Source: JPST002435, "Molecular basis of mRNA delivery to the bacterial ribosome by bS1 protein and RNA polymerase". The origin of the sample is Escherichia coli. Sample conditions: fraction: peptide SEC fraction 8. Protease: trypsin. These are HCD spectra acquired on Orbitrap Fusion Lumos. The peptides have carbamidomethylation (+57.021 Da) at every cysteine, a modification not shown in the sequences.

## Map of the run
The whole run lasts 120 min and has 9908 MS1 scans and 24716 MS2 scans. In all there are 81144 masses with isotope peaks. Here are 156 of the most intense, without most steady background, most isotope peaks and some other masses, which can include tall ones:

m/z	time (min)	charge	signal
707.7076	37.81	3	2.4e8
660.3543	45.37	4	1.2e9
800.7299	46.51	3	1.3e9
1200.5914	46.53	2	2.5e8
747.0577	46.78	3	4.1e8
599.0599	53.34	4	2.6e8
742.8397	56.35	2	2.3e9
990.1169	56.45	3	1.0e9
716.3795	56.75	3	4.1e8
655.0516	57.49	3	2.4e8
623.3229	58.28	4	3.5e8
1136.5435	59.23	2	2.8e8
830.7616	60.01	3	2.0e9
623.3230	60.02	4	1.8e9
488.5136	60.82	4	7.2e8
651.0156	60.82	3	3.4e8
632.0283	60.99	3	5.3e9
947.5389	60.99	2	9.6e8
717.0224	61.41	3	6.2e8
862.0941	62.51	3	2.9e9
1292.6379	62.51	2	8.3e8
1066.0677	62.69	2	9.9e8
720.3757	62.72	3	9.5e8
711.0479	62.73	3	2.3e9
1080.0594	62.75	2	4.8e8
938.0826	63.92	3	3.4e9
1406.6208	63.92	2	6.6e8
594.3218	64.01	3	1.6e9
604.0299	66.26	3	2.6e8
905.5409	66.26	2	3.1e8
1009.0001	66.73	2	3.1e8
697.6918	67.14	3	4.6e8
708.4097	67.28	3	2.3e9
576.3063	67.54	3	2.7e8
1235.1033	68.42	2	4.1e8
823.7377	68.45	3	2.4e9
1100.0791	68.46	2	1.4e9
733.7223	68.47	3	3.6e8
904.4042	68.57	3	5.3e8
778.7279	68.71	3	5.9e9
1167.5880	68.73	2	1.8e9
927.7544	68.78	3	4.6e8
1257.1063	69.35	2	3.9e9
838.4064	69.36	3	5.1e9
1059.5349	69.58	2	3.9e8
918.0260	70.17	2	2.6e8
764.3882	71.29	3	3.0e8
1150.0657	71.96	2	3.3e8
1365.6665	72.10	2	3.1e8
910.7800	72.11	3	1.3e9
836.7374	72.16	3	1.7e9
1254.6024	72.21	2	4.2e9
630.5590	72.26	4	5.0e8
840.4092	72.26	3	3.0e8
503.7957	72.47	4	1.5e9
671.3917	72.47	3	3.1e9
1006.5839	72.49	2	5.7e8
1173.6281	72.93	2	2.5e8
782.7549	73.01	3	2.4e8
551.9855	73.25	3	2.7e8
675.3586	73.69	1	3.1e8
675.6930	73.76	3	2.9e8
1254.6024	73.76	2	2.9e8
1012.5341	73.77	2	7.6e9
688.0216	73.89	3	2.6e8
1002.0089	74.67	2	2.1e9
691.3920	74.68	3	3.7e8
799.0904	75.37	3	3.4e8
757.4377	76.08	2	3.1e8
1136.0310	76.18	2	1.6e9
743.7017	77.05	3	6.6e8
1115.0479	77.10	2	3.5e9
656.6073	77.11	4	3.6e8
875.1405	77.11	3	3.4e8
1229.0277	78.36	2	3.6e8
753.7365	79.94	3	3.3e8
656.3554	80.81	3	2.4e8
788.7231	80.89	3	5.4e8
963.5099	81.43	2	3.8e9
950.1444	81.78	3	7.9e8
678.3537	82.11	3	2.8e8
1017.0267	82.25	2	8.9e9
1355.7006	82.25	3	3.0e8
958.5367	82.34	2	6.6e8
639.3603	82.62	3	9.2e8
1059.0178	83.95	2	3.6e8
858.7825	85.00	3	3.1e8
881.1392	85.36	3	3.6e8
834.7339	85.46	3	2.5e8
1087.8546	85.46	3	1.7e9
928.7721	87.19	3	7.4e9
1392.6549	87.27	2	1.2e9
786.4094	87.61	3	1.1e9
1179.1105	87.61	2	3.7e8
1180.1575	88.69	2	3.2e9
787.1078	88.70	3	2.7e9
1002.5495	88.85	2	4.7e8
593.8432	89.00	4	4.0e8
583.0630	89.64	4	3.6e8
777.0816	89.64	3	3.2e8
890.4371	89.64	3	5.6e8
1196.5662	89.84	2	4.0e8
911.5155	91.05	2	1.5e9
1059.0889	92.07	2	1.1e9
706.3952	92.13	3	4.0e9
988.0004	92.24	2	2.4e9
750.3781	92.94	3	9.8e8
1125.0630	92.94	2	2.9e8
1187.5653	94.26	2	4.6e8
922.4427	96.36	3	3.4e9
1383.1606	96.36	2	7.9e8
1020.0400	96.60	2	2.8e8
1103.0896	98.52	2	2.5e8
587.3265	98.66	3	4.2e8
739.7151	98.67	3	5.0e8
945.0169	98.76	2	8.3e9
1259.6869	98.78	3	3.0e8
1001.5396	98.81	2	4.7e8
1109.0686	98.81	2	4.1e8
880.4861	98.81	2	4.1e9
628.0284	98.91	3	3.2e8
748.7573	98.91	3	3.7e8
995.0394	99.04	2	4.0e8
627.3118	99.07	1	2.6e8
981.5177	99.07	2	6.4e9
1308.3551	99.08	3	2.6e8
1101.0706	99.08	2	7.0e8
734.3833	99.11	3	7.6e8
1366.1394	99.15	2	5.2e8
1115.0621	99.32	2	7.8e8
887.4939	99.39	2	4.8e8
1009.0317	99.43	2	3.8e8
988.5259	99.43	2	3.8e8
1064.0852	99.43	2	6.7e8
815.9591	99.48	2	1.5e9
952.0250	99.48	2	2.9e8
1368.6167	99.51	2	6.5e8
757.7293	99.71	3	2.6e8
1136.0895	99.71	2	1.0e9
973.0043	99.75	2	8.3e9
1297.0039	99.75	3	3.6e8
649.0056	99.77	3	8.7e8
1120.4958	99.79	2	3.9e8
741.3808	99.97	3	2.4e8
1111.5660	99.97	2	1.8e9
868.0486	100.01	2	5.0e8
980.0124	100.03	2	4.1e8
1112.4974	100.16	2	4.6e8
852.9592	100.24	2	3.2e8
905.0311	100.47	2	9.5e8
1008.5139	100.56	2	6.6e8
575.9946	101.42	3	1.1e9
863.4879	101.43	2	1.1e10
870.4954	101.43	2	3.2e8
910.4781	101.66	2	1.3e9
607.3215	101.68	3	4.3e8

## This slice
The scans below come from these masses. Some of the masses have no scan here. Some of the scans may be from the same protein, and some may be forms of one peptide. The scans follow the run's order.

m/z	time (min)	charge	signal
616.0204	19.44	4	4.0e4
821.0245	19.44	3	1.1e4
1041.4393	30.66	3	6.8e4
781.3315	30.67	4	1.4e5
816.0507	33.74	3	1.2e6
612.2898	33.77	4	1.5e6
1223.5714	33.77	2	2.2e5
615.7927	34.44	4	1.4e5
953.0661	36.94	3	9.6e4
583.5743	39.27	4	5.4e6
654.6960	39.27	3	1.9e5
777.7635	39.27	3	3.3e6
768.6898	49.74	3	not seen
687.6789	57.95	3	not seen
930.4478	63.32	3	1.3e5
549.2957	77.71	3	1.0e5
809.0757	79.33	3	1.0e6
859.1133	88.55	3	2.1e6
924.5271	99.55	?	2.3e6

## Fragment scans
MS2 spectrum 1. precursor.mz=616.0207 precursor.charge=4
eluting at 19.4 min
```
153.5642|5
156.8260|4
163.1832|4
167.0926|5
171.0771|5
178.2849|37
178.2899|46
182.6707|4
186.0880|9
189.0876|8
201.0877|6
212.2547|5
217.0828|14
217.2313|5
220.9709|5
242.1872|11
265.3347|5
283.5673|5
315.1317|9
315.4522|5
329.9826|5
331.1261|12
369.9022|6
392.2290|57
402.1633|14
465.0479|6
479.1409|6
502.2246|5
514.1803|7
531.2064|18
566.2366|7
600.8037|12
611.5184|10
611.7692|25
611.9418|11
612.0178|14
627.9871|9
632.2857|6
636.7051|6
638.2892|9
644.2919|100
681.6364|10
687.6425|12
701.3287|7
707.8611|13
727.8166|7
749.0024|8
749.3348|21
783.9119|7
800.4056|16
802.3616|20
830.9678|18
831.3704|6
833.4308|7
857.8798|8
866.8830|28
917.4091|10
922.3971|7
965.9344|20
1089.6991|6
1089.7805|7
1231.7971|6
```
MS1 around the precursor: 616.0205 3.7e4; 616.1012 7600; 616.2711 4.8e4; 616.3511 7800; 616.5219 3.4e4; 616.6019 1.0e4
Leading candidate: TDNAEPTEDSSDYHVTTSQHAR (high)
From: Translation initiation factor IF-2 (infB, P0A706)
Assignments: 186.0880 int. NA; 189.0876 a2; 201.0877 int. AE; 217.0828 b2; 315.1317 int. NAE; 331.1261 b3; 402.1633 b4; 514.1803 b5-NH3; 531.2064 b5; 611.5184 p-H2O^4+; 611.7692 p-NH3^4+; 611.9418 y16^3+; 612.0178 p-NH3^4+ isotope; 644.2919 y17^3+; 701.3287 y12^2+; 749.0024 y20^3+; 800.4056 y7; 802.3616 y14^2+; 857.8798 y15-H2O^2+; 866.8830 y15^2+; 917.4091 y16^2+; 965.9344 y17^2+

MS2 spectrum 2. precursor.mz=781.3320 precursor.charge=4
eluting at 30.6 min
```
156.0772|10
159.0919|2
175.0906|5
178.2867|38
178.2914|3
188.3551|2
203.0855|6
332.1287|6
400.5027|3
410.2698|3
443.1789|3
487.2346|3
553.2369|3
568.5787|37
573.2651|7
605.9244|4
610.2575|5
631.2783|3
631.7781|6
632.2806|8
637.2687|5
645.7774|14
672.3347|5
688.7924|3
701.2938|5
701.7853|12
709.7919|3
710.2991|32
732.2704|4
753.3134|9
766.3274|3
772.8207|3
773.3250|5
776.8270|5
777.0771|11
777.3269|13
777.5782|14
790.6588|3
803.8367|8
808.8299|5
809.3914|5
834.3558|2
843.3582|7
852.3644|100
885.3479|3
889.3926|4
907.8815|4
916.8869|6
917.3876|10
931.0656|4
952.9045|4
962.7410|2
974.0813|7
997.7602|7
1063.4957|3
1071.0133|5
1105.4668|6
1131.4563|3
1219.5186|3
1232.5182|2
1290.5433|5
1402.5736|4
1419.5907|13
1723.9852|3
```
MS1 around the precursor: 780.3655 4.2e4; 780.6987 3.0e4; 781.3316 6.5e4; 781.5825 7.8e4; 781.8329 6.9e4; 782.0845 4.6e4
Leading candidate: MAEENKWTDNAEPTEDSSDYHVTTSQH (very high)
From: Translation initiation factor IF-2 (infB, P0A706)
Assignments: 156.0772 y1; 159.0919 W immonium; 175.0906 a2; 203.0855 b2; 332.1287 b3; 443.1789 int. PTED; 553.2369 b9^2+; 568.5787 y15^3+; 573.2651 y5; 610.2575 b10^2+; 631.2783 y11^2+; 637.2687 b11-NH3^2+; 645.7774 b11^2+; 672.3347 y6; 688.7924 y12^2+; 701.2938 b12-H2O^2+; 701.7853 b12-NH3^2+; 710.2991 b12^2+; 753.3134 y13^2+; 776.8270 p-H2O^4+; 777.0771 p-NH3^4+; 777.3269 p-NH3^4+ isotope; 777.5782 p-NH3^4+ 2nd isotope; 803.8367 y14^2+; 809.3914 y7; 843.3582 y15-H2O^2+; 852.3644 y15^2+; 889.3926 b7; 907.8815 y16-H2O^2+; 916.8869 y16^2+; 917.3876 y16^2+ isotope; 931.0656 y24^3+; 974.0813 y25^3+; 997.7602 y26^3+; 1105.4668 b9; 1219.5186 b10; 1290.5433 b11; 1402.5736 b12-NH3; 1419.5907 b12

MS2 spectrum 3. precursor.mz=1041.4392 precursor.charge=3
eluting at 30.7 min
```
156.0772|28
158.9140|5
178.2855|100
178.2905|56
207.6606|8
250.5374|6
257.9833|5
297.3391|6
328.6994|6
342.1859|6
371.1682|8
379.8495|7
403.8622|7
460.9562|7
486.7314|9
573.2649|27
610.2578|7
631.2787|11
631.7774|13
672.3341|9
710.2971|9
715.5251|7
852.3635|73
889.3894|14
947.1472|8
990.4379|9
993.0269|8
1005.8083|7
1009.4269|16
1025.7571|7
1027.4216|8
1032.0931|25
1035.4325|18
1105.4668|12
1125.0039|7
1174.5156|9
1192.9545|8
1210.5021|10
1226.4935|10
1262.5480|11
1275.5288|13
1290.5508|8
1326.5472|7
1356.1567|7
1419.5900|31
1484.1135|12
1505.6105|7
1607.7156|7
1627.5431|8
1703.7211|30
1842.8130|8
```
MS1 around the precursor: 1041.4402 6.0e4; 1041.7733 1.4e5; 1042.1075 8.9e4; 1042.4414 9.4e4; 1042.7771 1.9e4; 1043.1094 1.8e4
Same neutral mass as scan 2, in a different charge state and at about the same time. The peaks in common include that scan's b11, b12, b12^2+, y1, y5, y6, y11^2+ and y15^2+.
Leading candidate: MAEENKWTDNAEPTEDSSDYHVTTSQH (very high)
From: Translation initiation factor IF-2 (infB, P0A706)
Assignments: 156.0772 y1; 371.1682 y3; 486.7314 y8^2+; 573.2649 y5; 610.2578 b10^2+; 631.2787 y11^2+; 631.7774 y11^2+ isotope; 672.3341 y6; 710.2971 b12^2+; 852.3635 y15^2+; 889.3894 b7; 990.4379 b8; 1009.4269 y18^2+; 1035.4325 p-H2O^3+; 1105.4668 b9; 1174.5156 y10; 1210.5021 y21^2+; 1262.5480 a11; 1275.5288 b22^2+; 1290.5508 b11; 1419.5900 b12; 1484.1135 b26^2+; 1505.6105 y13; 1703.7211 y15

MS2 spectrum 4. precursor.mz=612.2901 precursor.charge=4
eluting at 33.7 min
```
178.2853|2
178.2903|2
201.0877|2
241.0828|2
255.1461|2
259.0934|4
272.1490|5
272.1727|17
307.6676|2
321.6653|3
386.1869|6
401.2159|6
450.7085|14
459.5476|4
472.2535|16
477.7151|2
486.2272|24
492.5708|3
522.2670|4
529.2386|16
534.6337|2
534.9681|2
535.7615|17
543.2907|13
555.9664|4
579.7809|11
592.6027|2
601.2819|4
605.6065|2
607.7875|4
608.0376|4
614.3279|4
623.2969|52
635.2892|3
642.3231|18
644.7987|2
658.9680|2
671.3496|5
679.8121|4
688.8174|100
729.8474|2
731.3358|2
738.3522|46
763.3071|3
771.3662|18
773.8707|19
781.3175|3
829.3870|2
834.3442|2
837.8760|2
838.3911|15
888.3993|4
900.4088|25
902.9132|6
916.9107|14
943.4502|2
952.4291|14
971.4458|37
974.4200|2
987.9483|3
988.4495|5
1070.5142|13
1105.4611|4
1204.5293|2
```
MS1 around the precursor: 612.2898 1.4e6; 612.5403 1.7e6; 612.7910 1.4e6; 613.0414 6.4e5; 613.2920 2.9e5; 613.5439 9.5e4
Leading candidate: RENELEEAVMSDRDTGAAAEPR (very high)
From: Translation initiation factor IF-2 (infB, P0A706)
Assignments: 201.0877 int. EA; 241.0828 int. EE-H2O; 255.1461 y2-NH3; 259.0934 int. EE; 272.1490 y5^2+; 272.1727 y2; 307.6676 y6^2+; 321.6653 b5^2+; 386.1869 b6^2+; 401.2159 y3; 450.7085 b7^2+; 459.5476 y13^3+; 472.2535 y4; 477.7151 b8-NH3^2+; 486.2272 b8^2+; 492.5708 y14^3+; 522.2670 y10^2+; 529.2386 b4; 535.7615 b9^2+; 543.2907 y5; 579.7809 y11^2+; 592.6027 b15^3+; 601.2819 b10^2+; 607.7875 p-H2O^4+; 608.0376 p-NH3^4+; 614.3279 y6; 623.2969 y12^2+; 635.2892 b17^3+; 642.3231 b5; 644.7987 b11^2+; 658.9680 b18^3+; 671.3496 y7; 679.8121 y13-H2O^2+; 688.8174 y13^2+; 738.3522 y14^2+; 771.3662 b6; 773.8707 y15^2+; 829.3870 y16-H2O^2+; 837.8760 b14^2+; 838.3911 y16^2+; 888.3993 b15^2+; 900.4088 b7; 902.9132 y17^2+; 916.9107 b16^2+; 943.4502 a8; 952.4291 b17^2+; 971.4458 b8; 987.9483 b18^2+; 988.4495 b18^2+ isotope; 1070.5142 b9

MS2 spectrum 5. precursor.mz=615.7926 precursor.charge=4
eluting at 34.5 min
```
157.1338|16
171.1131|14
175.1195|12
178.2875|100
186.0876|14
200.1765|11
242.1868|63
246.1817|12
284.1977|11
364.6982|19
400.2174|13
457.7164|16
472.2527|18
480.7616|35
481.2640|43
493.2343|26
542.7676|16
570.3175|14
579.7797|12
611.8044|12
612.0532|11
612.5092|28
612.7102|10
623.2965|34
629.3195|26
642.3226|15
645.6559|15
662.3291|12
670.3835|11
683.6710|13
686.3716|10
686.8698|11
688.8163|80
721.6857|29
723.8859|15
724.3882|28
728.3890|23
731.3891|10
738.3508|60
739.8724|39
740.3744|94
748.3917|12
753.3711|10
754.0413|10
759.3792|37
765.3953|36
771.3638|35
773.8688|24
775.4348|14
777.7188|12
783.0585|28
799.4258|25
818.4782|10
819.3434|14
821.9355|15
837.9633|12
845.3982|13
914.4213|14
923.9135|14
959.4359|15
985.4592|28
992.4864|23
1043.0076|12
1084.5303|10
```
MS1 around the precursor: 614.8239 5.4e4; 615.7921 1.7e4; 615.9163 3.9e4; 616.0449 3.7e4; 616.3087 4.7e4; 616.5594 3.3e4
Compared with scan 4, the neutral mass is about 14.01 Da heavier. The peaks in common include scan 4's b5, b6, y4, y11^2+, y12^2+, y13^2+, y14^2+ and y15^2+. Shifted by that mass, divided by the ion's charge: scan 4's b7 to 914.4213, b7^2+ to 457.7164, b8 to 985.4592, b8^2+ to 493.2343, b9 to 1084.5303.
Leading candidate: RENELEE[Methyl]AVMSDRDTGAAAEPR (high)
From: Translation initiation factor IF-2 (infB, P0A706)
Assignments: 175.1195 y1; 457.7164 b7^2+; 472.2527 y4; 493.2343 b8^2+; 542.7676 b9^2+; 579.7797 y11^2+; 623.2965 y12^2+; 642.3226 b5; 688.8163 y13^2+; 738.3508 y14^2+; 771.3638 b6; 773.8688 y15^2+; 845.3982 y16^2+; 914.4213 b7; 923.9135 b16^2+; 959.4359 b17^2+; 985.4592 b8; 1084.5303 b9

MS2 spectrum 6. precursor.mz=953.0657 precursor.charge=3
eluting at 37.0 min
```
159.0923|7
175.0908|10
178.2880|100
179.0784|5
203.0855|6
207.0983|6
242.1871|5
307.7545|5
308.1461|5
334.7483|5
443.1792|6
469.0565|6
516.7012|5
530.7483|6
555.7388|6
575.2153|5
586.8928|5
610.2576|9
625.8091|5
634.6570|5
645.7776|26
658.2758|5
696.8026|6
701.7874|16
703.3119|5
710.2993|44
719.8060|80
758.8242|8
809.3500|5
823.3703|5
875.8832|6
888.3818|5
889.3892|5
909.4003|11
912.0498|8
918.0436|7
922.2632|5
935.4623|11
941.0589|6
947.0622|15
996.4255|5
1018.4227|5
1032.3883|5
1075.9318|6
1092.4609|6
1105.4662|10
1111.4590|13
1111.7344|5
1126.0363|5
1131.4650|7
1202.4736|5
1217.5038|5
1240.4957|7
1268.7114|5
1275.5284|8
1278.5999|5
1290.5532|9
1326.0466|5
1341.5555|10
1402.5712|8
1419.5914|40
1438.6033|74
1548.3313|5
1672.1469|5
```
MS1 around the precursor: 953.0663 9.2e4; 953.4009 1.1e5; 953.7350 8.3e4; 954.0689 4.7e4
Against scan 3, the neutral mass is about 265.12 Da lighter. Shared peaks include that scan's b7, b9, b10^2+, b11, b12, b12^2+ and b22^2+. Moved by the same mass, divided by the ion's charge: scan 3's y5 to 308.1461 (y3 here), y10 to 909.4003 (y8 here), y13 to 1240.4957 (y11 here), y15 to 1438.6033 (y13 here), y15^2+ to 719.8060 (y13^2+ here).
Leading candidate: MAEENKWTDNAEPTEDSSDYHVTTS (very high)
From: Translation initiation factor IF-2 (infB, P0A706)
Assignments: 159.0923 W immonium; 175.0908 a2; 203.0855 b2; 207.0983 y2; 308.1461 y3; 443.1792 int. PTED; 575.2153 b5; 610.2576 b10^2+; 645.7776 b11^2+; 701.7874 b12-NH3^2+; 703.3119 b6; 710.2993 b12^2+; 719.8060 y13^2+; 758.8242 b13^2+; 809.3500 b14^2+; 889.3892 b7; 909.4003 y8; 947.0622 p-H2O^3+; 996.4255 y9; 1018.4227 b18^2+; 1075.9318 b19^2+; 1105.4662 b9; 1111.4590 y10; 1202.4736 b10-NH3; 1240.4957 y11; 1275.5284 b22^2+; 1290.5532 b11; 1326.0466 b23^2+; 1341.5555 y12; 1402.5712 b12-NH3; 1419.5914 b12; 1438.6033 y13

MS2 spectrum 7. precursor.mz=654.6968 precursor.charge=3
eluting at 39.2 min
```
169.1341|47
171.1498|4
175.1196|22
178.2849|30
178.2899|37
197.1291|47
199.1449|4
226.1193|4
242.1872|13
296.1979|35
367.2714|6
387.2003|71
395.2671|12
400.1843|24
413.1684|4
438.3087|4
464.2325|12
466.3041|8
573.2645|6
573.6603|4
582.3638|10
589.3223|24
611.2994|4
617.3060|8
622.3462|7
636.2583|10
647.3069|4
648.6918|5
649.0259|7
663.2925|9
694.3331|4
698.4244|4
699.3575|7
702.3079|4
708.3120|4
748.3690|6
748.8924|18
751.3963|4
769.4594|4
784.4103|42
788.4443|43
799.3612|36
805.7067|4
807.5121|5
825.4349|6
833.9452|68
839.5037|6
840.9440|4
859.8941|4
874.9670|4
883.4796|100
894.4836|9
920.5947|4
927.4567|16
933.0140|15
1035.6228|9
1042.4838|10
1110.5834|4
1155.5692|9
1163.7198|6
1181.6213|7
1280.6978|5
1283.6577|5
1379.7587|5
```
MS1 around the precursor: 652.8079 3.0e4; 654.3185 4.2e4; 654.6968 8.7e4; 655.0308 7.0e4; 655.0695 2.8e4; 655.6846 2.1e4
Leading candidate: PVVVAVNKIDKPEADPDR (very high)
From: Translation initiation factor IF-2 (infB, P0A706)
Assignments: 169.1341 a2; 171.1498 int. VV-CO; 175.1196 y1; 197.1291 b2; 199.1449 int. VV; 242.1872 int. KI; 296.1979 b3; 367.2714 a4; 387.2003 y3; 395.2671 b4; 400.1843 y7^2+; 413.1684 int. PEAD; 438.3087 a5; 464.2325 y8^2+; 466.3041 b5; 573.2645 y5; 582.3638 b11^2+; 589.3223 y16^3+; 622.3462 y17^3+; 648.6918 p-H2O^3+; 649.0259 p-NH3^3+; 699.3575 y12^2+; 702.3079 y6; 748.8924 y13^2+; 784.4103 y14^2+; 788.4443 b15^2+; 799.3612 y7; 807.5121 b8; 825.4349 y15-NH3^2+; 833.9452 y15^2+; 874.9670 y16-NH3^2+; 883.4796 y16^2+; 894.4836 b17^2+; 920.5947 b9; 927.4567 y8; 933.0140 y17^2+; 1035.6228 b10; 1042.4838 y9; 1155.5692 y10; 1163.7198 b11; 1283.6577 y11

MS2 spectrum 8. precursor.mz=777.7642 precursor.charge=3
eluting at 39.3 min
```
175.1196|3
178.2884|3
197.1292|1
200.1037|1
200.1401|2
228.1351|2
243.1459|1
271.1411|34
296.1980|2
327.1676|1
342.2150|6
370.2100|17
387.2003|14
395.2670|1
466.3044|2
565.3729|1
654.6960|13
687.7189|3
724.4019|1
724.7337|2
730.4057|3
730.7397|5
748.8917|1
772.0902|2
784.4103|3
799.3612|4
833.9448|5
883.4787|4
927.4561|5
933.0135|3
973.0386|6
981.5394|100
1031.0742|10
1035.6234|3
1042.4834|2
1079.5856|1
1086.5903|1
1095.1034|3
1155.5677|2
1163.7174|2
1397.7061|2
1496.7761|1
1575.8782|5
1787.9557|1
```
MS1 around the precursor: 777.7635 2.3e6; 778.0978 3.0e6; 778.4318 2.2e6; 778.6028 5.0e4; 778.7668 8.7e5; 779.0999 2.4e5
Relative to scan 7, the neutral mass is about 369.20 Da heavier. The two peak together, so the shorter may have broken off the longer in the ion source. Shared peaks include that scan's y8, y9, y10, y13^2+, y14^2+, y15^2+, y16^2+ and y17^2+. Shifted by that mass, divided by the ion's charge: scan 7's b15^2+ to 973.0386 (b19^2+ here).
Leading candidate: AAQVPVVVAVNKIDKPEADPDR (very high)
From: Translation initiation factor IF-2 (infB, P0A706)
Assignments: 175.1196 y1; 197.1292 int. VP; 200.1037 int. AQ; 200.1401 int. QV-CO; 228.1351 int. QV; 243.1459 a3; 271.1411 b3; 296.1980 int. VPV; 342.2150 a4; 370.2100 b4; 387.2003 y3; 395.2670 int. VPVV; 466.3044 int. PVVVA; 565.3729 int. PVVVAV; 687.7189 y19^3+; 730.4057 y20^3+; 730.7397 y20^3+ isotope; 748.8917 y13^2+; 772.0902 p-NH3^3+; 784.4103 y14^2+; 799.3612 y7; 833.9448 y15^2+; 883.4787 y16^2+; 927.4561 y8; 933.0135 y17^2+; 973.0386 b19^2+; 981.5394 y18^2+; 1031.0742 y19^2+; 1042.4834 y9; 1086.5903 y20-NH3^2+; 1095.1034 y20^2+; 1155.5677 y10; 1397.7061 y12; 1496.7761 y13

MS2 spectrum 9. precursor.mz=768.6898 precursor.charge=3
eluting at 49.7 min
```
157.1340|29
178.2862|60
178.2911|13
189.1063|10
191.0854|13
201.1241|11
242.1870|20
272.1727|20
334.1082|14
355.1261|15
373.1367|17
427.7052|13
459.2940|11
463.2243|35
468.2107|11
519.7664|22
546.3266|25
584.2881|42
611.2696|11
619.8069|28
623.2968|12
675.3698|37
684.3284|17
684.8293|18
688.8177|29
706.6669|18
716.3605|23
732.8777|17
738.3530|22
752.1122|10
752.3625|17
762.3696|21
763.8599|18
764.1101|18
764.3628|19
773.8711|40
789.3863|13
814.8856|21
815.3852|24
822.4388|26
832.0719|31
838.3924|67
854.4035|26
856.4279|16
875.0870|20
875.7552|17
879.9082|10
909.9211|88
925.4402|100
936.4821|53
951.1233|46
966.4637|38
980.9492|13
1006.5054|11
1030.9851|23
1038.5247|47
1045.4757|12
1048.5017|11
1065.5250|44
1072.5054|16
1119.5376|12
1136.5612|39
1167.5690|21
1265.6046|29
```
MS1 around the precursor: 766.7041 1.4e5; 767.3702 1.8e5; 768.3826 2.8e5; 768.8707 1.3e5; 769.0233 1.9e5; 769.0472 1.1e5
Leading candidate: ENELE[Methyl]EAVMSDRDTGAAAEPR (low)
From: Translation initiation factor IF-2 (infB, P0A706), if the peptide is right
Assignments: 272.1727 y2; 334.1082 int. MSD; 355.1261 b3-H2O; 373.1367 b3; 468.2107 b4-H2O; 611.2696 b5-H2O; 623.2968 y12^2+; 688.8177 y13^2+; 738.3530 y14^2+; 773.8711 y15^2+; 838.3924 y16^2+; 909.9211 y17^2+; 966.4637 y18^2+; 1030.9851 y19^2+

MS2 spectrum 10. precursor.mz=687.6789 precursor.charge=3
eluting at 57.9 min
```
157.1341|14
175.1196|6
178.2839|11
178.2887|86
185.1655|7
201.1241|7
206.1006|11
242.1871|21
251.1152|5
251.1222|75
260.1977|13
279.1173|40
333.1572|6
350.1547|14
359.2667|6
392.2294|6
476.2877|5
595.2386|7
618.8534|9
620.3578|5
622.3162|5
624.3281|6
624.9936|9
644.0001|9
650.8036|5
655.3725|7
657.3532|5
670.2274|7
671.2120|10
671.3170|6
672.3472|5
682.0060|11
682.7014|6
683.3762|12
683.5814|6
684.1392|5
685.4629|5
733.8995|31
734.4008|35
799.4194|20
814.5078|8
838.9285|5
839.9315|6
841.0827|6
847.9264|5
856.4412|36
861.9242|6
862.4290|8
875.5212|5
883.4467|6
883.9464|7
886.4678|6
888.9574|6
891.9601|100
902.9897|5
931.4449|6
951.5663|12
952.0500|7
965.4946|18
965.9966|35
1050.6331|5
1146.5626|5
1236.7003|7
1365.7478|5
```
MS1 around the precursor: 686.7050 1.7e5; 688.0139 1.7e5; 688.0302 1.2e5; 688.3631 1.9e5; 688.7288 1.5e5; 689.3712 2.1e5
Leading candidate: MFANMTEGEVHEVNIVLK (very high)
From: Translation initiation factor IF-2 (infB, P0A706)
Assignments: 242.1871 y2-H2O; 251.1222 a2; 260.1977 y2; 279.1173 b2; 333.1572 int. FAN; 350.1547 b3; 359.2667 y3; 476.2877 y8^2+; 595.2386 b5; 618.8534 y11^2+; 644.0001 y17^3+; 682.0060 p-NH3^3+; 683.3762 y12^2+; 685.4629 y6; 733.8995 y13^2+; 734.4008 y13^2+ isotope; 799.4194 y14^2+; 814.5078 y7; 847.9264 y15-NH3^2+; 856.4412 y15^2+; 883.4467 y16-NH3^2+; 883.9464 y16-NH3^2+ isotope; 891.9601 y16^2+; 951.5663 y8; 965.4946 y17^2+; 965.9966 y17^2+ isotope; 1050.6331 y9; 1236.7003 y11; 1365.7478 y12

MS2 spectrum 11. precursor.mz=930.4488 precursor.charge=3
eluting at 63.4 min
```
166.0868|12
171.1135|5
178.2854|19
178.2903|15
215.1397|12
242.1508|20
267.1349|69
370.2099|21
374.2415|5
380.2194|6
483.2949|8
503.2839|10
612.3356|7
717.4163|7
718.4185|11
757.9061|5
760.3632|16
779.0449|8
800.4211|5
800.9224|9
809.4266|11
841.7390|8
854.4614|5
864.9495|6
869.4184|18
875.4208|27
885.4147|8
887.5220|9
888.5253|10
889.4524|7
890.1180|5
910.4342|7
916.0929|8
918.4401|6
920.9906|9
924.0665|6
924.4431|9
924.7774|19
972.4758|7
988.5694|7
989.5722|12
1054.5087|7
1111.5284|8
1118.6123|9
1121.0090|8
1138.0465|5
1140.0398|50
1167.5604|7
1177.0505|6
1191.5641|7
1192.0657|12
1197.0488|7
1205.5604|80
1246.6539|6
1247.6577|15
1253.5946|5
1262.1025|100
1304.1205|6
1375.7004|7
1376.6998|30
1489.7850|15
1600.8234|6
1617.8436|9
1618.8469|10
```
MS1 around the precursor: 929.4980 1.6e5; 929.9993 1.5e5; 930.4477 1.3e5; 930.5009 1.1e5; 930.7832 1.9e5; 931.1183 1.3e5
Leading candidate: VASGEAGGITQHIGAYHVETENGMITF (high)
From: Translation initiation factor IF-2 (infB, P0A706)
Assignments: 166.0868 y1; 171.1135 b2; 215.1397 int. IT; 242.1508 int. IGA; 267.1349 y2; 380.2194 y3; 924.4431 p-H2O^3+; 924.7774 p-NH3^3+; 1054.5087 b21^2+; 1111.5284 b22^2+; 1138.0465 y21^2+; 1140.0398 b23^2+; 1197.0488 b24-NH3^2+; 1205.5604 b24^2+; 1253.5946 b25-NH3^2+; 1262.1025 b25^2+; 1304.1205 b26-NH3^2+

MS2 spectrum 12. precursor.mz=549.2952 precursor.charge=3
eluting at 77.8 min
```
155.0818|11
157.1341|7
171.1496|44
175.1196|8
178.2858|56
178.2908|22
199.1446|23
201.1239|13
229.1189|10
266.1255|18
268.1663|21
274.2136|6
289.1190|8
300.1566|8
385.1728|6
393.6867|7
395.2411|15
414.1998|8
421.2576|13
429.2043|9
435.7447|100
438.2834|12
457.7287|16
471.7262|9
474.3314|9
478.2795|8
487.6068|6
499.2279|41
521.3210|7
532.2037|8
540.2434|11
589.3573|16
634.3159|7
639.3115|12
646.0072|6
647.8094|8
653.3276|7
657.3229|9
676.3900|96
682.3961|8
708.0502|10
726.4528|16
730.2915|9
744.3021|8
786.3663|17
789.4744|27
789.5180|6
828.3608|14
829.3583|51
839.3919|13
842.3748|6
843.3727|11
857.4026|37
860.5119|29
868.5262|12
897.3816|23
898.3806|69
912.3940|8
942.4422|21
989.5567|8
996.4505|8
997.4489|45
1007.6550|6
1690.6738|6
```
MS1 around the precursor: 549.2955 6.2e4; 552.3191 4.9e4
Leading candidate: none found

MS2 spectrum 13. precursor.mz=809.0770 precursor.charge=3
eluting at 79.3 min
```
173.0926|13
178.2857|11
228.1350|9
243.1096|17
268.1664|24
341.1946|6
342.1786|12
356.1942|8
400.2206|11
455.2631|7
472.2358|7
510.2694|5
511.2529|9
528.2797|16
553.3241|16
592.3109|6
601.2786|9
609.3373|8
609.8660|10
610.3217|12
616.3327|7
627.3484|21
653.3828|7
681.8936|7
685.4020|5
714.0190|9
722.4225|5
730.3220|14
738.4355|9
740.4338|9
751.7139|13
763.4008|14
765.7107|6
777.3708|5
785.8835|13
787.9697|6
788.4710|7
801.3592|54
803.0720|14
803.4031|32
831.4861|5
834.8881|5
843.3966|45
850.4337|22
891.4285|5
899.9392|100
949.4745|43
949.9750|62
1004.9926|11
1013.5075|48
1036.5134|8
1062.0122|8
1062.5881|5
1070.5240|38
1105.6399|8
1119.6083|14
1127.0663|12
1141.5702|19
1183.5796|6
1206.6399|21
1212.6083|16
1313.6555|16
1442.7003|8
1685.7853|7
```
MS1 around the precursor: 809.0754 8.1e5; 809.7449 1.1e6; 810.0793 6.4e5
Leading candidate: ATINQVIDQETAQLVAEEMGHK (very high)
From: Translation initiation factor IF-2 (infB, P0A706)
Assignments: 173.0926 b2; 228.1350 int. IN; 243.1096 int. NQ; 268.1664 b3-H2O; 341.1946 y3; 342.1786 int. NQV; 356.1942 int. INQ; 400.2206 b4; 455.2631 int. INQV; 472.2358 y4; 510.2694 b5-H2O; 511.2529 b5-NH3; 528.2797 b5; 601.2786 y5; 609.3373 b6-H2O; 610.3217 b6-NH3; 627.3484 b6; 714.0190 y19^3+; 722.4225 b7-H2O; 730.3220 y6; 740.4338 b7; 751.7139 y20^3+; 777.3708 y14-NH3^2+; 785.8835 y14^2+; 801.3592 y7; 803.0720 p-H2O^3+; 803.4031 p-NH3^3+; 834.8881 y15-NH3^2+; 843.3966 y15^2+; 891.4285 y16-NH3^2+; 899.9392 y16^2+; 949.4745 y17^2+; 949.9750 y17^2+ isotope; 1004.9926 y18-NH3^2+; 1013.5075 y9; 1062.0122 y19-NH3^2+; 1070.5240 y19^2+; 1127.0663 y20^2+; 1141.5702 y10; 1212.6083 y11; 1313.6555 y12; 1442.7003 y13; 1685.7853 y15

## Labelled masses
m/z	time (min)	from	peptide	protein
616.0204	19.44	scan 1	TDNAEPTEDSSDYHVTTSQHAR	infB
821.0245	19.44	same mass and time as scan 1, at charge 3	TDNAEPTEDSSDYHVTTSQHAR	infB
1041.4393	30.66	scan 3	MAEENKWTDNAEPTEDSSDYHVTTSQH	infB
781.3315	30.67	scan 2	MAEENKWTDNAEPTEDSSDYHVTTSQH	infB
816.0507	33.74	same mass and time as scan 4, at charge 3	RENELEEAVMSDRDTGAAAEPR	infB
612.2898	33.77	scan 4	RENELEEAVMSDRDTGAAAEPR	infB
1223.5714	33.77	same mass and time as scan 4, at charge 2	RENELEEAVMSDRDTGAAAEPR	infB
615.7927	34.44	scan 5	RENELEE[Methyl]AVMSDRDTGAAAEPR	infB
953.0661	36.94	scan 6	MAEENKWTDNAEPTEDSSDYHVTTS	infB
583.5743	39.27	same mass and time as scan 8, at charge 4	AAQVPVVVAVNKIDKPEADPDR	infB
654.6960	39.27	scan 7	PVVVAVNKIDKPEADPDR	infB
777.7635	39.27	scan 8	AAQVPVVVAVNKIDKPEADPDR	infB
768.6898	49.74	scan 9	ENELE[Methyl]EAVMSDRDTGAAAEPR (only a guess)	infB, if the peptide is right
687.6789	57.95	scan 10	MFANMTEGEVHEVNIVLK	infB
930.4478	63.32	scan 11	VASGEAGGITQHIGAYHVETENGMITF	infB
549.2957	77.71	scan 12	no label	-
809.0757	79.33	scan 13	ATINQVIDQETAQLVAEEMGHK	infB
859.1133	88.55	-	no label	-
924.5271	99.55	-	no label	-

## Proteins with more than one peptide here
- Scans 1, 2, 3, 4, 5, 6, 7, 8, 10, 11 and 13: 9 peptides of Translation initiation factor IF-2 (infB, P0A706). These scans cover residues 209-237, 343-364, 369-390, 416-442, 488-509 and 677-694 of its 890 residues. Scan 9 may belong here too.